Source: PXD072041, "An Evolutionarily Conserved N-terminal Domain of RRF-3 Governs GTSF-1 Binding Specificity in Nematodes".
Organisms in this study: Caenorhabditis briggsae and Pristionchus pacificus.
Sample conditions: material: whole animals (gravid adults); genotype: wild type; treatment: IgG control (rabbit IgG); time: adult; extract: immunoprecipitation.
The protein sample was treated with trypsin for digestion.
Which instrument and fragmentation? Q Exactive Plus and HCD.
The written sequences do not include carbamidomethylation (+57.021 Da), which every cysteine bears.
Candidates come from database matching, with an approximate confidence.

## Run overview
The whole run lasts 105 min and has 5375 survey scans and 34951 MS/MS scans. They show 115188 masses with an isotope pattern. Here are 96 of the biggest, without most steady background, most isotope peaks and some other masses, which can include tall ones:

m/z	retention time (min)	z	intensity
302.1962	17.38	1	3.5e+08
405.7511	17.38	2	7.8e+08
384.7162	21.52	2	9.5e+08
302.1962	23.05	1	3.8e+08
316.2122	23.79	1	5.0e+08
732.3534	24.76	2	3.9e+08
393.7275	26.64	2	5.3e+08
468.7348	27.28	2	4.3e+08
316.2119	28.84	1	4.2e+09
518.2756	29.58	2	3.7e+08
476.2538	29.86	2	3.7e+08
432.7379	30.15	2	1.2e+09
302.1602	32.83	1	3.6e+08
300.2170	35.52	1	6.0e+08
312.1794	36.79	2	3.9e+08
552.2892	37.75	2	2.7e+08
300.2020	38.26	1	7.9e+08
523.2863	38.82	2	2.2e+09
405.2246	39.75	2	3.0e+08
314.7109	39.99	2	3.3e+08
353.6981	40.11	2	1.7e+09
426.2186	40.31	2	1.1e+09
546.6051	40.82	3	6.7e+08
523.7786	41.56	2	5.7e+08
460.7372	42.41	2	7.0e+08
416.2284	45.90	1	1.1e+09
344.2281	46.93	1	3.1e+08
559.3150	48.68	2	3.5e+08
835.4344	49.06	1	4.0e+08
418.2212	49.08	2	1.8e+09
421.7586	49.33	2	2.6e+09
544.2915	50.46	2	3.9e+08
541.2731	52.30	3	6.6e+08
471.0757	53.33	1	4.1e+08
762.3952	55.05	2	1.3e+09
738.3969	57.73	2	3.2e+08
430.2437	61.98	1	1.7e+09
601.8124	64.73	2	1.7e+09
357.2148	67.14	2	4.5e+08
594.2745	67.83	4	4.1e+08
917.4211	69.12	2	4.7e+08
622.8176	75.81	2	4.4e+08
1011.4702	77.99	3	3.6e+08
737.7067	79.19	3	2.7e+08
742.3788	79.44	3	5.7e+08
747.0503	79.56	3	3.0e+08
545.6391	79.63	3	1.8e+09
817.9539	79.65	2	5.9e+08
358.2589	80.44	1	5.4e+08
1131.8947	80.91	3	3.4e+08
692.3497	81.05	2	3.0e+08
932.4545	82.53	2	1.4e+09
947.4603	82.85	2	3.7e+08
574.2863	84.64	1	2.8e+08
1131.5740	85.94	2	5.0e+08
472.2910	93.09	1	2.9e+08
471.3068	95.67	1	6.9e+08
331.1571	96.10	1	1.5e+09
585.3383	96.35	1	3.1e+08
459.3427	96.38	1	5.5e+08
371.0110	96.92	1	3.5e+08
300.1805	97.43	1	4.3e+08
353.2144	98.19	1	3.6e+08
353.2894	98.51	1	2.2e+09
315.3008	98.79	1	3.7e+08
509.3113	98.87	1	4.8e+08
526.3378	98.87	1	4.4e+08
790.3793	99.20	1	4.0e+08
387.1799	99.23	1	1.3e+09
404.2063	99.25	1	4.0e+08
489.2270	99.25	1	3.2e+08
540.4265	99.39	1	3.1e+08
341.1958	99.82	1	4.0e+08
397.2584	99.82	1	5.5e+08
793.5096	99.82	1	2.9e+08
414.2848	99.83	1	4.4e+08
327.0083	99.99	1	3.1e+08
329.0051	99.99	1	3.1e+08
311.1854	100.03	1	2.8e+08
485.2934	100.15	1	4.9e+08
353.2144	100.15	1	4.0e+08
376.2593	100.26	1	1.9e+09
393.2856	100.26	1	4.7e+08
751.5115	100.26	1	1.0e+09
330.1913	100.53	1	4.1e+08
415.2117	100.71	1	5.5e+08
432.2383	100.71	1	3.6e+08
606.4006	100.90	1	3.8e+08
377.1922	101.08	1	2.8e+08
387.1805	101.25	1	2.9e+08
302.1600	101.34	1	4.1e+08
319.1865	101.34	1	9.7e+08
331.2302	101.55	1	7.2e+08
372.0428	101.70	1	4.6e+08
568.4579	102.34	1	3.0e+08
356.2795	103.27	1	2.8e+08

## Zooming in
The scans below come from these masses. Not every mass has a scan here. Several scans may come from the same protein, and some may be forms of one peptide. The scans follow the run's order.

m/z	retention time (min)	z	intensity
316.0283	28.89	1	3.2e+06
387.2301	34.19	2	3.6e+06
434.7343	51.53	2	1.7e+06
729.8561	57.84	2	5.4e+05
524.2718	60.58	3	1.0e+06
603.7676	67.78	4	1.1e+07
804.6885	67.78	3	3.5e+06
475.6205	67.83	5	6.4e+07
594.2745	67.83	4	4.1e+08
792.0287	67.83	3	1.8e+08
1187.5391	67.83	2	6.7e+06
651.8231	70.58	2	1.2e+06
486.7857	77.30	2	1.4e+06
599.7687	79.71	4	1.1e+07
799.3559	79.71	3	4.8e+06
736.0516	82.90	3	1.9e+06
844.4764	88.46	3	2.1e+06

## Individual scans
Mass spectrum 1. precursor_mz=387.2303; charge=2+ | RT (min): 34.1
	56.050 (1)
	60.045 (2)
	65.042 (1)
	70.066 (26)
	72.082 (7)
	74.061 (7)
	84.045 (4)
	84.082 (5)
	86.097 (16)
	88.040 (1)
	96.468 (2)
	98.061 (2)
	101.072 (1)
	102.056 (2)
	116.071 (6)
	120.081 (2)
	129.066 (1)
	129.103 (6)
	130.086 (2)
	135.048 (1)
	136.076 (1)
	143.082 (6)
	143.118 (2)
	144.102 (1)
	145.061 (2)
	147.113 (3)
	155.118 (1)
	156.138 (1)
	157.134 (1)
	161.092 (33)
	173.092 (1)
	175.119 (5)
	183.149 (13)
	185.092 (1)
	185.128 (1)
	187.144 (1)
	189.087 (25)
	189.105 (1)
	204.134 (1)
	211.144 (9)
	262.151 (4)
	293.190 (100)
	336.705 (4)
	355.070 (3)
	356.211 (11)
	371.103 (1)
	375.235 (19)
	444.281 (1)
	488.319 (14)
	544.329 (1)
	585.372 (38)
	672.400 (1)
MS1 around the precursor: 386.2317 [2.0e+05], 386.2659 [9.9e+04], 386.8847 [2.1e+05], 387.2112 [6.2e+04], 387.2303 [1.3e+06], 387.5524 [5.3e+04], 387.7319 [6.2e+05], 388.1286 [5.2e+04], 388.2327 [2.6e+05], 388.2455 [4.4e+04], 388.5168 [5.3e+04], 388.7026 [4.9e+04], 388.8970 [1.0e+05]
Interpreted peaks:
175.119  y1
262.151  y2
375.235  y3
488.319  y4
585.372  y5
293.190  y5++
672.400  y6
336.705  y6++
189.087  b2
74.061  a1
161.092  a2
183.149  internal PL-CO
185.092  internal SP
211.144  internal PL
60.045  imm(S)
70.066  imm(P)
86.097  imm(L/I)
Interpretation: TSPLISR - 95%
From: Calcium-transporting ATPase (WBGene00203721, A0A2A6CBV6, Pristionchus pacificus)

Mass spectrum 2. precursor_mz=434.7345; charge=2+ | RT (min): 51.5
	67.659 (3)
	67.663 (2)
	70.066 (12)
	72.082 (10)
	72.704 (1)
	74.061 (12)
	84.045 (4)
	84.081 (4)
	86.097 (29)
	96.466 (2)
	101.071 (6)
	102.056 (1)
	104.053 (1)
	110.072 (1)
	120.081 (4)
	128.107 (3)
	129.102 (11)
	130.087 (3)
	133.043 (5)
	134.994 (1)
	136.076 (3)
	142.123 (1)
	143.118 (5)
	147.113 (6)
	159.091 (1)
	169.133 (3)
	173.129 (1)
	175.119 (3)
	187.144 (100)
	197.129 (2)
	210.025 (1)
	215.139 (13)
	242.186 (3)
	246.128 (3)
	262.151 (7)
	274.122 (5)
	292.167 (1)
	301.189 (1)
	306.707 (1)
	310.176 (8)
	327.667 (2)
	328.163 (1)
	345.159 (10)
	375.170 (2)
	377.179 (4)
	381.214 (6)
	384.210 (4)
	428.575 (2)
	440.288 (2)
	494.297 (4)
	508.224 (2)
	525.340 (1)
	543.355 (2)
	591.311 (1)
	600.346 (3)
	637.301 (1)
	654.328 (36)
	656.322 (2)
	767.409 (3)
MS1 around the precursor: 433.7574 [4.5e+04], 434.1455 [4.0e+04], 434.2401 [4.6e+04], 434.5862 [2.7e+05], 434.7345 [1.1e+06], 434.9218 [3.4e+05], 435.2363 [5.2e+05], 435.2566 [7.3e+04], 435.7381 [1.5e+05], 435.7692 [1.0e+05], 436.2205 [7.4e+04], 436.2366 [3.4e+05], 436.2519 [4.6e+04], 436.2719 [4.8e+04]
Interpreted peaks:
147.113  y1
310.176  y2
381.214  y3
494.297  y4
654.328  y5
327.667  y5++
767.409  y6
384.210  y6++
215.139  b2
375.170  b3
129.102  y1-H2O
130.087  y1-NH3
292.167  y2-H2O
637.301  y5-NH3
197.129  b2-H2O
74.061  a1
187.144  a2
246.128  internal IC-CO
274.122  internal IC
345.159  internal CLA
508.224  internal CLAY
84.081  imm(K-NH3)
86.097  imm(L/I)
133.043  imm(C(cam))
136.076  imm(Y)
Interpretation: TICLAYK - 99%
From: Calcium-transporting ATPase (WBGene00203721, A0A2A6CBV6, Pristionchus pacificus)

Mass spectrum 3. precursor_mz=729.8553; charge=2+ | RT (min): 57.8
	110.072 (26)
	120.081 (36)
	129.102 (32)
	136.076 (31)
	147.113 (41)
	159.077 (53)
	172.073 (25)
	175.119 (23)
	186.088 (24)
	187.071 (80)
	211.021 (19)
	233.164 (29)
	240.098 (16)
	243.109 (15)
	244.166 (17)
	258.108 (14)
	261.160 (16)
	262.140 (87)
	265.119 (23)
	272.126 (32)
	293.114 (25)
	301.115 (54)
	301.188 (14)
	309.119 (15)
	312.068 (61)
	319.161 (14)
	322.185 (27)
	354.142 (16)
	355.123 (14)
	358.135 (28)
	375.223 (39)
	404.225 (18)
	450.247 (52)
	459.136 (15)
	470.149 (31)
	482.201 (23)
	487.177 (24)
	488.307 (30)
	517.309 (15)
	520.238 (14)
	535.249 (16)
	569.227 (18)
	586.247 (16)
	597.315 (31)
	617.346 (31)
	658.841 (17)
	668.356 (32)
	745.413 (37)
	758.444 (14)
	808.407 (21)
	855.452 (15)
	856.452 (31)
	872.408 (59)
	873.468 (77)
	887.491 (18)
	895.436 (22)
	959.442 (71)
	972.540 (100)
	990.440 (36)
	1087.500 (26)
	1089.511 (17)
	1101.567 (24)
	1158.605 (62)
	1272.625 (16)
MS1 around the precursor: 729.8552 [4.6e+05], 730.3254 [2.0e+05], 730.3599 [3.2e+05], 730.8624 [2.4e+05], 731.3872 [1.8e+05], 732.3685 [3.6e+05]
Interpreted peaks:
147.113  y1
262.140  y2
375.223  y3
488.307  y4
617.346  y5
745.413  y6
873.468  y7
972.540  y8
1101.567  y9
1158.605  y10
187.071  b2
301.115  b3
358.135  b4
487.177  b5
586.247  b6
129.102  y1-H2O
855.452  y7-H2O
470.149  b5-NH3
569.227  b6-NH3
159.077  a2
172.073  internal NG
186.088  internal AN
240.098  internal QE-H2O
243.109  internal ANG
258.108  internal QE
Interpretation: DANGEVQQELIDK - 99%
From: Calcium-transporting ATPase (WBGene00203721, A0A2A6CBV6, Pristionchus pacificus)

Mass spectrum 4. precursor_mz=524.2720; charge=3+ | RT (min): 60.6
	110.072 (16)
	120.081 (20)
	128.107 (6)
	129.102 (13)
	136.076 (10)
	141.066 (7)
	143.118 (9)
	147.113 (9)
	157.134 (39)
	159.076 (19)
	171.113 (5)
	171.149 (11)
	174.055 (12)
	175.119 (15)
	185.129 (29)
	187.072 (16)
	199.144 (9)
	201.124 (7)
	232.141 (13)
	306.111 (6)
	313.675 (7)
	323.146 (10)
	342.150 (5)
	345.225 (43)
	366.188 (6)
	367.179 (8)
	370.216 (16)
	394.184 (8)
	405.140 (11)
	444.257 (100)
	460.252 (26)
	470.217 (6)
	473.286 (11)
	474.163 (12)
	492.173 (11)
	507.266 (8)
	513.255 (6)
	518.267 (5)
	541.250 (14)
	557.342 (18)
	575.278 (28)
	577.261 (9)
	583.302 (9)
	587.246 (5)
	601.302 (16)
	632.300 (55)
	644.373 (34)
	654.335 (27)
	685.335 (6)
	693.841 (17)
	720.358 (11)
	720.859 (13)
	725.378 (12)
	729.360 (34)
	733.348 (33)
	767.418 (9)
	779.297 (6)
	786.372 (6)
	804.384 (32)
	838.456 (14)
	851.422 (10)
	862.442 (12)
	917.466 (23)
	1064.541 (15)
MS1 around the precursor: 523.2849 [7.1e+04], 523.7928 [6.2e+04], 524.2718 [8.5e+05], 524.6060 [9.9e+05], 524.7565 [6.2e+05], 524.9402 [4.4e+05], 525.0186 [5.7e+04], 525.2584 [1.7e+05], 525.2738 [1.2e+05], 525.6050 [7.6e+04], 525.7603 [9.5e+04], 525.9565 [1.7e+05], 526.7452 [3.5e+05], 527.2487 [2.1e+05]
Interpreted peaks: -
Interpretation: unknown

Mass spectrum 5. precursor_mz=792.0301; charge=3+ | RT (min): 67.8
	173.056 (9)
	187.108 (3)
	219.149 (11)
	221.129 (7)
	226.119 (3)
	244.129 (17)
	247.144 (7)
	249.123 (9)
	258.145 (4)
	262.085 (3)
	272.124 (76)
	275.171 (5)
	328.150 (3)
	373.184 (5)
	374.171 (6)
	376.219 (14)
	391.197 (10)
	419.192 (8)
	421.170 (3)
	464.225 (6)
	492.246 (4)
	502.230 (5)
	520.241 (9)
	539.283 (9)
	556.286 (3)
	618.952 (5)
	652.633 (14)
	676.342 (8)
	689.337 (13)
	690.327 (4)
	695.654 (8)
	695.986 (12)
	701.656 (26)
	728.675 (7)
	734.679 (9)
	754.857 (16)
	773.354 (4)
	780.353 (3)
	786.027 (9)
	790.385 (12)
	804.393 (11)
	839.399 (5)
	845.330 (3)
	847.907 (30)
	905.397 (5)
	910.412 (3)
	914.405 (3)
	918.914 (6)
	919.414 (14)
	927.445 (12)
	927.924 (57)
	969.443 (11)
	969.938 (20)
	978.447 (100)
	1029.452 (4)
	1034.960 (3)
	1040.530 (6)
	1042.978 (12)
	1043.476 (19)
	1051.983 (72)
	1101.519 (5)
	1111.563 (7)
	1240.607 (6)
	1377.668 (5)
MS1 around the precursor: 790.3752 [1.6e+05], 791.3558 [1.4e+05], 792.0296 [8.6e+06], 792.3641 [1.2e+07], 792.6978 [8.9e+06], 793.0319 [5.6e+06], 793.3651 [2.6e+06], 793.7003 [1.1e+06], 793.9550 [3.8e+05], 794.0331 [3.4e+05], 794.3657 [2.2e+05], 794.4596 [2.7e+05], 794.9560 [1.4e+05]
Interpreted peaks:
275.171  y2
376.219  y3
539.283  y4
676.342  y5
790.385  y6
927.445  y7
464.225  y7++
1040.530  y8
1111.563  y9
556.286  y9++
1240.607  y10
1377.668  y11
689.337  y11++
754.857  y12++
804.393  y13++
847.907  y14++
927.924  y15++
978.447  y16++
1051.983  y17++
701.656  y17+++
1101.519  y18++
734.679  y18+++
173.056  b2
272.124  b3
419.192  b4
520.241  b5
258.145  y2-NH3
773.354  y6-NH3
910.412  y7-NH3
839.399  y14-NH3++
918.914  y15-H2O++
919.414  y15-NH3++
969.443  y16-H2O++
969.938  y16-NH3++
1042.978  y17-H2O++
1043.476  y17-NH3++
502.230  b5-H2O
244.129  a3
391.197  a4
492.246  a5
786.027  parent-H2O+++
187.108  internal SV
219.149  internal VF-CO
221.129  internal FT-CO
247.144  internal VF
249.123  internal FT
262.085  internal TC
Interpretation: GDVFTCSVMHEALHNHYTQK - 99%

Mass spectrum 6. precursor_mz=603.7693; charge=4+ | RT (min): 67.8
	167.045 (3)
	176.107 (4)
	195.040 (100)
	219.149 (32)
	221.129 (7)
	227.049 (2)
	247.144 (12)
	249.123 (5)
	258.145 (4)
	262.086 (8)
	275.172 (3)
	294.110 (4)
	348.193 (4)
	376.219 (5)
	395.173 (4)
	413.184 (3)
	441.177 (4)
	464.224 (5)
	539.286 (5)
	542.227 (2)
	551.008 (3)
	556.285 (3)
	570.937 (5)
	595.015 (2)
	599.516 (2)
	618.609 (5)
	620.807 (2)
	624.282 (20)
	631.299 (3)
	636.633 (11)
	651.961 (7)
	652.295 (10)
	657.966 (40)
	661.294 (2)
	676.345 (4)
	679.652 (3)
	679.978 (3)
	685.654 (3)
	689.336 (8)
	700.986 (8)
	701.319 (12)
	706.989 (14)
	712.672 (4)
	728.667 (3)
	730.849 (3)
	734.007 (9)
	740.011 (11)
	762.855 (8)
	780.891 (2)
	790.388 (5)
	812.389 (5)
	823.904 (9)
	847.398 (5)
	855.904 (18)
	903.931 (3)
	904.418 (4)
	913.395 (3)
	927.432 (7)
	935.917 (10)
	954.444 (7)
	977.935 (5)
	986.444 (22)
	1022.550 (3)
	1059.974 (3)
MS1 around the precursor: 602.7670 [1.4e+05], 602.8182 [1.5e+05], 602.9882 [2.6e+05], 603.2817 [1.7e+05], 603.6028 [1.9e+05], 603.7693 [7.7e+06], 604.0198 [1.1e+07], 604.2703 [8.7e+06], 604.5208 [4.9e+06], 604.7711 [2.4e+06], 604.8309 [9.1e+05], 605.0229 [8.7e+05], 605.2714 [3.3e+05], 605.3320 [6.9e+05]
Against scan 5, the neutral mass is about 37.98 Da heavier. The peaks in common include scan 5's y3, y4, y5, y6, y7, y7++, y9++ and y11++.
Interpreted peaks:
275.172  y2
376.219  y3
539.286  y4
676.345  y5
790.388  y6
927.432  y7
464.224  y7++
556.285  y9++
620.807  y10++
689.336  y11++
762.855  y12++
812.389  y13++
855.904  y14++
570.937  y14+++
935.917  y15++
624.282  y15+++
986.444  y16++
657.966  y16+++
1059.974  y17++
706.989  y17+++
740.011  y18+++
195.040  b2
294.110  b3
441.177  b4
542.227  b5
258.145  y2-NH3
823.904  y14-CH4SO++
847.398  y14-NH3++
954.444  y16-CH4SO++
977.935  y16-NH3++
167.045  a2
599.516  parent-NH3++++
219.149  internal VF-CO
221.129  internal FT-CO
247.144  internal VF
249.123  internal FT
262.086  internal TC
348.193  internal VFT
Interpretation: GDVFTCSVM[+15.9949]HEALHNHYTQK with a sodium ion in place of a proton (+21.982 Da); the site is not settled - 90%

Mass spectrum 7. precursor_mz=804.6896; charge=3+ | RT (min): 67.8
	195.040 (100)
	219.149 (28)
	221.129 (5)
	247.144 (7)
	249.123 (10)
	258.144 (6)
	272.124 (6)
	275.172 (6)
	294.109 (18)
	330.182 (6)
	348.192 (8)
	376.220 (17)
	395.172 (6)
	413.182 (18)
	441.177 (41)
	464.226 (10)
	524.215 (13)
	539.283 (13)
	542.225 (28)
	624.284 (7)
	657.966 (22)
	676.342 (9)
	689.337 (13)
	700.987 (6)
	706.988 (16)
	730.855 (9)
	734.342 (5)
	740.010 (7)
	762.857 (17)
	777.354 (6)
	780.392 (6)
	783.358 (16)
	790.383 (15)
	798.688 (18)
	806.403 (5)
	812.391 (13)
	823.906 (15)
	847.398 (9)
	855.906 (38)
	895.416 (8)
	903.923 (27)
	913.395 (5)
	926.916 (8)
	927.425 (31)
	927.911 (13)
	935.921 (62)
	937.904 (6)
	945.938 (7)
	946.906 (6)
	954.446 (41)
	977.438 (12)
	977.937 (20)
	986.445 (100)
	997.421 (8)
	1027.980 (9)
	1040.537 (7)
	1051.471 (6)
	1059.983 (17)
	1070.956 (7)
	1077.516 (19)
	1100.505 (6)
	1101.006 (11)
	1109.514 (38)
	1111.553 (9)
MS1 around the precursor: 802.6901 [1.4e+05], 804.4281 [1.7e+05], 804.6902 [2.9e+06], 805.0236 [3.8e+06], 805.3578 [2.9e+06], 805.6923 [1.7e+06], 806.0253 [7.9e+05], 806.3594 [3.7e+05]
Same neutral mass as scan 6, in a different charge state and at about the same time. Shared peaks include scan 6's y12++, y13++, y14++, y15++, y16++, y17++, y17+++ and y18+++.
Interpreted peaks:
275.172  y2
376.220  y3
539.283  y4
676.342  y5
790.383  y6
464.226  y7++
1040.537  y8
689.337  y11++
762.857  y12++
812.391  y13++
855.906  y14++
935.921  y15++
986.445  y16++
1059.983  y17++
706.988  y17+++
1109.514  y18++
740.010  y18+++
195.040  b2
294.109  b3
441.177  b4
542.225  b5
258.144  y2-NH3
730.855  y12-CH4SO++
780.392  y13-CH4SO++
823.906  y14-CH4SO++
847.398  y14-NH3++
903.923  y15-CH4SO++
926.916  y15-H2O++
954.446  y16-CH4SO++
977.438  y16-H2O++
977.937  y16-NH3++
1027.980  y17-CH4SO++
1051.471  y17-NH3++
1077.516  y18-CH4SO++
1100.505  y18-H2O++
1101.006  y18-NH3++
524.215  b5-H2O
413.182  a4
783.358  parent-CH4SO+++
798.688  parent-H2O+++
219.149  internal VF-CO
221.129  internal FT-CO
247.144  internal VF
249.123  internal FT
330.182  internal VFT-H2O
348.192  internal VFT
Interpretation: GDVFTCSVM[+15.9949]HEALHNHYTQK, carrying a sodium ion in place of a proton (+21.982 Da) at an undetermined site - 90%

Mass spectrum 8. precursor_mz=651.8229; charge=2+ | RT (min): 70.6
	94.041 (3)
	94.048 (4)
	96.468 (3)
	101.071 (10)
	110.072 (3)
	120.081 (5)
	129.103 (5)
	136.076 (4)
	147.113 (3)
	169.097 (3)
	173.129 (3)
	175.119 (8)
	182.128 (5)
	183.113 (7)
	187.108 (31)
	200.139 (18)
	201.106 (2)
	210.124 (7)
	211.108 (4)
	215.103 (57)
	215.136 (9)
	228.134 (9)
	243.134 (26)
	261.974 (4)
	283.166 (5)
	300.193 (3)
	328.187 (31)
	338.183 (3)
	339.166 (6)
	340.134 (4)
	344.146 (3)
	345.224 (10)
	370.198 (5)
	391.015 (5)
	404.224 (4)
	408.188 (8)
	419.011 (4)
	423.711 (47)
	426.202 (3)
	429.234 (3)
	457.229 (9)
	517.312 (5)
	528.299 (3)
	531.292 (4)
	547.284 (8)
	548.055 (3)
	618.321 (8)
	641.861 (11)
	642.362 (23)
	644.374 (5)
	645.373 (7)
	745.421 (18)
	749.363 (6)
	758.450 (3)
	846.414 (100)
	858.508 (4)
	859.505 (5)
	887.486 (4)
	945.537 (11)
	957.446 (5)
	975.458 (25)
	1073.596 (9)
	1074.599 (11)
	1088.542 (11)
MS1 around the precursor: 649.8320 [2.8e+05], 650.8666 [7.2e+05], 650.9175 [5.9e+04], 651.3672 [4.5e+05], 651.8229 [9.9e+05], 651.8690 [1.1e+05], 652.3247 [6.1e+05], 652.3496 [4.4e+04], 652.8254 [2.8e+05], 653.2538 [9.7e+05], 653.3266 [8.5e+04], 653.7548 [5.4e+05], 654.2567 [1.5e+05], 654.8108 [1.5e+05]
Interpreted peaks:
175.119  y1
345.224  y3
547.284  y5
618.321  y6
749.363  y7
846.414  y8
423.711  y8++
975.458  y9
1088.542  y10
215.103  b2
328.187  b3
457.229  b4
957.446  y9-H2O
187.108  a2
300.193  a3
429.234  a4
243.134  internal IE
Interpretation: DVIEPMASDGLR - 99%
From: Calcium-transporting ATPase (WBGene00203721, A0A2A6CBV6, Pristionchus pacificus)

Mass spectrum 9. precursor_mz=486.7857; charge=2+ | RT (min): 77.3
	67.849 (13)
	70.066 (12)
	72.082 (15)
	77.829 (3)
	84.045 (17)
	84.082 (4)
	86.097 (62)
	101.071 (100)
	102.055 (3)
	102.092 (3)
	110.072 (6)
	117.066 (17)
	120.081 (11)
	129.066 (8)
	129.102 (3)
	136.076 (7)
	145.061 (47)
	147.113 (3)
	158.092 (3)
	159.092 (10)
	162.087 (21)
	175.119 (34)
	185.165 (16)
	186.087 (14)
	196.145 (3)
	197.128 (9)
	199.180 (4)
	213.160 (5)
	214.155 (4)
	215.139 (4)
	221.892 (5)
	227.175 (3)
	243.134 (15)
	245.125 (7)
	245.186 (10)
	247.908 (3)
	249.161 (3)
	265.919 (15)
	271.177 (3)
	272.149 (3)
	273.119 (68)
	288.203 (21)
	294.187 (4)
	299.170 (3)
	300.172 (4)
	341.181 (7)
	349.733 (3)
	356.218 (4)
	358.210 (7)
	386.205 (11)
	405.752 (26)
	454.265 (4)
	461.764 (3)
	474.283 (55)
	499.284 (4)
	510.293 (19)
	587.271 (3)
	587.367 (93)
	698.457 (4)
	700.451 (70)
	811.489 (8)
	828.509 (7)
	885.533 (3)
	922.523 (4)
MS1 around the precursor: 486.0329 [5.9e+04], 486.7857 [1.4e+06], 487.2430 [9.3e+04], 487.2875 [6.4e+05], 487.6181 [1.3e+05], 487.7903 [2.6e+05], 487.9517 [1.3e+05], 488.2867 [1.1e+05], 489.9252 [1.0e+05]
Interpreted peaks:
175.119  y1
288.203  y2
474.283  y3
587.367  y4
294.187  y4++
700.451  y5
828.509  y6
885.533  y7
145.061  b2
273.119  b3
386.205  b4
499.284  b5
158.092  y1-NH3
271.177  y2-NH3
811.489  y6-NH3
117.066  a2
245.125  a3
358.210  a4
186.087  internal GQ
199.180  internal IL-CO
227.175  internal IL
299.170  internal GQI
300.172  internal LW
84.045  imm(Q-NH3)
86.097  imm(L/I)
101.071  imm(Q)
159.092  imm(W)
Interpretation: SGQILWIR - 99%
From: Calcium-transporting ATPase (WBGene00203721, A0A2A6CBV6, Pristionchus pacificus)

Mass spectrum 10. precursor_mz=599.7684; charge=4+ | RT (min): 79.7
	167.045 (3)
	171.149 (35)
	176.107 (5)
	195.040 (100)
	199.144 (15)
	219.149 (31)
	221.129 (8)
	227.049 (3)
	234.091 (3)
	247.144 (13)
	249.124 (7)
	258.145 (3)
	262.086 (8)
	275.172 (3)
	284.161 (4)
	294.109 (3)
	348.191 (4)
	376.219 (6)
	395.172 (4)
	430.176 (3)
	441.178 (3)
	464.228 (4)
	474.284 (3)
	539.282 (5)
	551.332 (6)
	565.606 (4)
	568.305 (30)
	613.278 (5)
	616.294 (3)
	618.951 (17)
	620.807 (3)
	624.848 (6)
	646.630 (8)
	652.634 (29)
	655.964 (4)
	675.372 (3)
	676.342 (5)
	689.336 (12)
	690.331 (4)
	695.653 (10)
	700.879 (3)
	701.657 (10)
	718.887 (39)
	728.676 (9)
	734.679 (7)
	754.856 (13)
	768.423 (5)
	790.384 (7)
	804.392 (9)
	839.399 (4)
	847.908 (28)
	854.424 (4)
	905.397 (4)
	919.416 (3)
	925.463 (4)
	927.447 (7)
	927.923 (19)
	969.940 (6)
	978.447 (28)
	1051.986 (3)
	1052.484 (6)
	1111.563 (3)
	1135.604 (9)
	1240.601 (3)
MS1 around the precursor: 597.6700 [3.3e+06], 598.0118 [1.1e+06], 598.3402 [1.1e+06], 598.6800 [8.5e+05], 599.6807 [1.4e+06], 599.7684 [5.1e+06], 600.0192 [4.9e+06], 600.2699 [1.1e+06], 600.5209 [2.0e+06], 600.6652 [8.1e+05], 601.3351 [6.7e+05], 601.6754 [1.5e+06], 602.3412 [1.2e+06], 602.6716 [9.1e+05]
Relative to scan 7, the neutral mass is about 16.00 Da lighter. Shared peaks include scan 7's b4, y2, y3, y4, y5, y6, y7++ and y11++. Moved by the same mass, divided by the ion's charge: that scan's y12++ to 754.856, y13++ to 804.392, y14++ to 847.908, y15++ to 927.923, y16++ to 978.447.
Interpreted peaks:
275.172  y2
376.219  y3
539.282  y4
676.342  y5
790.384  y6
927.447  y7
464.228  y7++
1111.563  y9
1240.601  y10
620.807  y10++
689.336  y11++
754.856  y12++
804.392  y13++
847.908  y14++
565.606  y14+++
927.923  y15++
618.951  y15+++
978.447  y16++
652.634  y16+++
1051.986  y17++
701.657  y17+++
734.679  y18+++
195.040  b2
294.109  b3
441.178  b4
258.145  y2-NH3
839.399  y14-NH3++
919.416  y15-NH3++
969.940  y16-NH3++
167.045  a2
219.149  internal VF-CO
221.129  internal FT-CO
234.091  internal TC-CO
247.144  internal VF
249.124  internal FT
262.086  internal TC
348.191  internal VFT
1052.484  y17++ 13C
Interpretation: GDVFTCSVMHEALHNHYTQK with a sodium ion in place of a proton (+21.982 Da) (unlocalised) - 90%

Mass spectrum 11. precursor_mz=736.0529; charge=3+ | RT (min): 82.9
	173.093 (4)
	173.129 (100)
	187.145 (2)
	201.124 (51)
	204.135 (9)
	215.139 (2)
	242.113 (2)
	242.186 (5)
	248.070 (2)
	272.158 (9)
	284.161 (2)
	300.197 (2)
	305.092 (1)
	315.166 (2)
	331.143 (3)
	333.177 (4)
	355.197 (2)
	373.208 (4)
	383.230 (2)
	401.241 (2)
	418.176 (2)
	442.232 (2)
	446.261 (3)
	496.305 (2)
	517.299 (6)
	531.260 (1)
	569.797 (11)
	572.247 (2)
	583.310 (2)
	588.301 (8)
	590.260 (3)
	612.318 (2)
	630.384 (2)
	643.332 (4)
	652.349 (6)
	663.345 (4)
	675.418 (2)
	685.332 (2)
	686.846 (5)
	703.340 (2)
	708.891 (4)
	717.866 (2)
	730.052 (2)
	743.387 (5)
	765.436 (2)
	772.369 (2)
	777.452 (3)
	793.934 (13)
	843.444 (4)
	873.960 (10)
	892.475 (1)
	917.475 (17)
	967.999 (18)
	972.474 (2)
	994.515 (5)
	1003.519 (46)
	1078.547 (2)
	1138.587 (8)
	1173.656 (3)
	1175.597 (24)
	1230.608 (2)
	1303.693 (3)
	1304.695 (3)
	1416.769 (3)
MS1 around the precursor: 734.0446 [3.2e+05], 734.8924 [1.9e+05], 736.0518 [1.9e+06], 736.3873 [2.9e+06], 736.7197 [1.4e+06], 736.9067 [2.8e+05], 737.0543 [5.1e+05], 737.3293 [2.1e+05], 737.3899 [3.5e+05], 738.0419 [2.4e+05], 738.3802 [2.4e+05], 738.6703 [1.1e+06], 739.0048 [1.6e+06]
Interpreted peaks:
204.135  y2
333.177  y3
446.261  y4
517.299  y5
630.384  y6
777.452  y7
892.475  y8
1078.547  y10
1175.597  y11
588.301  y11++
1303.693  y12
652.349  y12++
1416.769  y13
708.891  y13++
765.436  y14++
873.960  y16++
917.475  y17++
967.999  y18++
1003.519  y19++
201.124  b2
272.158  b3
373.208  b4
315.166  y3-H2O
531.260  y10-NH3++
994.515  y19-H2O++
355.197  b4-H2O
442.232  b5-H2O
772.369  b8-H2O
173.129  a2
730.052  parent-H2O+++
173.093  internal AT
242.186  internal LK
248.070  internal SC
305.092  internal SCG
331.143  internal CGI
418.176  internal SCGI
1304.695  y12 13C
Interpretation: SIATSCGILKPGEDFIALEGK - 99%
From: Calcium-transporting ATPase (WBGene00203721, A0A2A6CBV6, Pristionchus pacificus)

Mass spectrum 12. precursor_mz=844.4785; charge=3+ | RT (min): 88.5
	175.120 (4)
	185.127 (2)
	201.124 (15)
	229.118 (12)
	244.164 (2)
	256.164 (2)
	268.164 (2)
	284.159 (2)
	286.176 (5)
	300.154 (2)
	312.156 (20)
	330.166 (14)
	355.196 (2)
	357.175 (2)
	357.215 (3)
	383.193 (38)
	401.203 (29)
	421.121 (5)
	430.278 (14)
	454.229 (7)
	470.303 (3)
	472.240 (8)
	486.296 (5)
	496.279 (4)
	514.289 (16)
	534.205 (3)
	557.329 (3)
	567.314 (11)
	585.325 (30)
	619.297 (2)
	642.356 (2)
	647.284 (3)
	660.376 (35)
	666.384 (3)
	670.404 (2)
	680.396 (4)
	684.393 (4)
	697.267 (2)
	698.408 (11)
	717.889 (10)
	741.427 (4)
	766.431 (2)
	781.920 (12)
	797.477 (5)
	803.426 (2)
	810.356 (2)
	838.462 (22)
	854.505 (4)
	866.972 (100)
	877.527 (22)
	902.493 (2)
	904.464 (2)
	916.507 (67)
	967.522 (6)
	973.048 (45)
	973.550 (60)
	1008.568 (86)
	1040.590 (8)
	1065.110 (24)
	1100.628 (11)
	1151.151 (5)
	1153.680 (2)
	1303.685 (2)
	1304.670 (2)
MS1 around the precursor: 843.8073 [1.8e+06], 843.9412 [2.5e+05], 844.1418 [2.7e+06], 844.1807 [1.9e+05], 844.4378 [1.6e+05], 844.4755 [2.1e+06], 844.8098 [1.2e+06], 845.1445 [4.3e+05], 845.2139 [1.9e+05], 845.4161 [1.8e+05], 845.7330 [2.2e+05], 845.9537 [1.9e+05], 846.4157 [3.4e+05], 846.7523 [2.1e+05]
Interpreted peaks:
175.120  y1
430.278  y4
642.356  y6
741.427  y7
967.522  y9
660.376  y12++
717.889  y13++
781.920  y14++
838.462  y15++
866.972  y16++
916.507  y17++
973.048  y18++
1008.568  y19++
1065.110  y20++
1100.628  y21++
1151.151  y22++
229.118  b2
330.166  b3
401.203  b4
514.289  b5
585.325  b6
698.408  b7
797.477  b8
854.505  b9
312.156  b3-H2O
383.193  b4-H2O
496.279  b5-H2O
567.314  b6-H2O
680.396  b7-H2O
201.124  a2
486.296  a5
557.329  a6
185.127  internal AI
256.164  internal AIA
268.164  internal LTA-H2O
286.176  internal LTA
300.154  internal DAI
357.175  internal IQD
357.215  internal TAIA
454.229  internal IQDP
973.550  y18++ 13C
Interpretation: DLTAIAIVGIQDPVRPEVPDAIAR with an M+2 precursor - 99%
From: Calcium-transporting ATPase (WBGene00203721, A0A2A6CBV6, Pristionchus pacificus)

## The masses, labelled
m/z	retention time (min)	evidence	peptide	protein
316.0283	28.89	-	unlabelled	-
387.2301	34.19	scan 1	TSPLISR	Calcium-transporting ATPase (A0A2A6CBV6)
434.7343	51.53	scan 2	TICLAYK	Calcium-transporting ATPase (A0A2A6CBV6)
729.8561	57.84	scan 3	DANGEVQQELIDK	Calcium-transporting ATPase (A0A2A6CBV6)
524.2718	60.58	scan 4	unlabelled	-
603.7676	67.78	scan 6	GDVFTCSVM[+15.9949]HEALHNHYTQK with a sodium ion in place of a proton (+21.982 Da); the site is not settled	-
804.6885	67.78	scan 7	GDVFTCSVM[+15.9949]HEALHNHYTQK with a sodium ion in place of a proton (+21.982 Da); the site is not settled	-
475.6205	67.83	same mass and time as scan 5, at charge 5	GDVFTCSVMHEALHNHYTQK	-
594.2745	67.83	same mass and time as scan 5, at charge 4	GDVFTCSVMHEALHNHYTQK	-
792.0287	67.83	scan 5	GDVFTCSVMHEALHNHYTQK	-
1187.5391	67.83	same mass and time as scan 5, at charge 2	GDVFTCSVMHEALHNHYTQK	-
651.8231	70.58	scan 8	DVIEPMASDGLR	Calcium-transporting ATPase (A0A2A6CBV6)
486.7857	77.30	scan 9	SGQILWIR	Calcium-transporting ATPase (A0A2A6CBV6)
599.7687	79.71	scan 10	GDVFTCSVMHEALHNHYTQK, carrying a sodium ion in place of a proton (+21.982 Da) at an undetermined site	-
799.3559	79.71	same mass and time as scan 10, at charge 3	GDVFTCSVMHEALHNHYTQK plus a sodium ion in place of a proton (+21.982 Da), site not determined	-
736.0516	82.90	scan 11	SIATSCGILKPGEDFIALEGK	Calcium-transporting ATPase (A0A2A6CBV6)
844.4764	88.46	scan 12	DLTAIAIVGIQDPVRPEVPDAIAR with an M+2 precursor	Calcium-transporting ATPase (A0A2A6CBV6)

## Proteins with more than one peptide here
- Scans 1, 2, 3, 8, 9, 11 and 12: 7 peptides of Calcium-transporting ATPase (WBGene00203721, A0A2A6CBV6, Pristionchus pacificus). These scans cover residues 644-662, 692-715, 736-756, 764-776, 939-945 and 1117-1124 of its 1294 residues.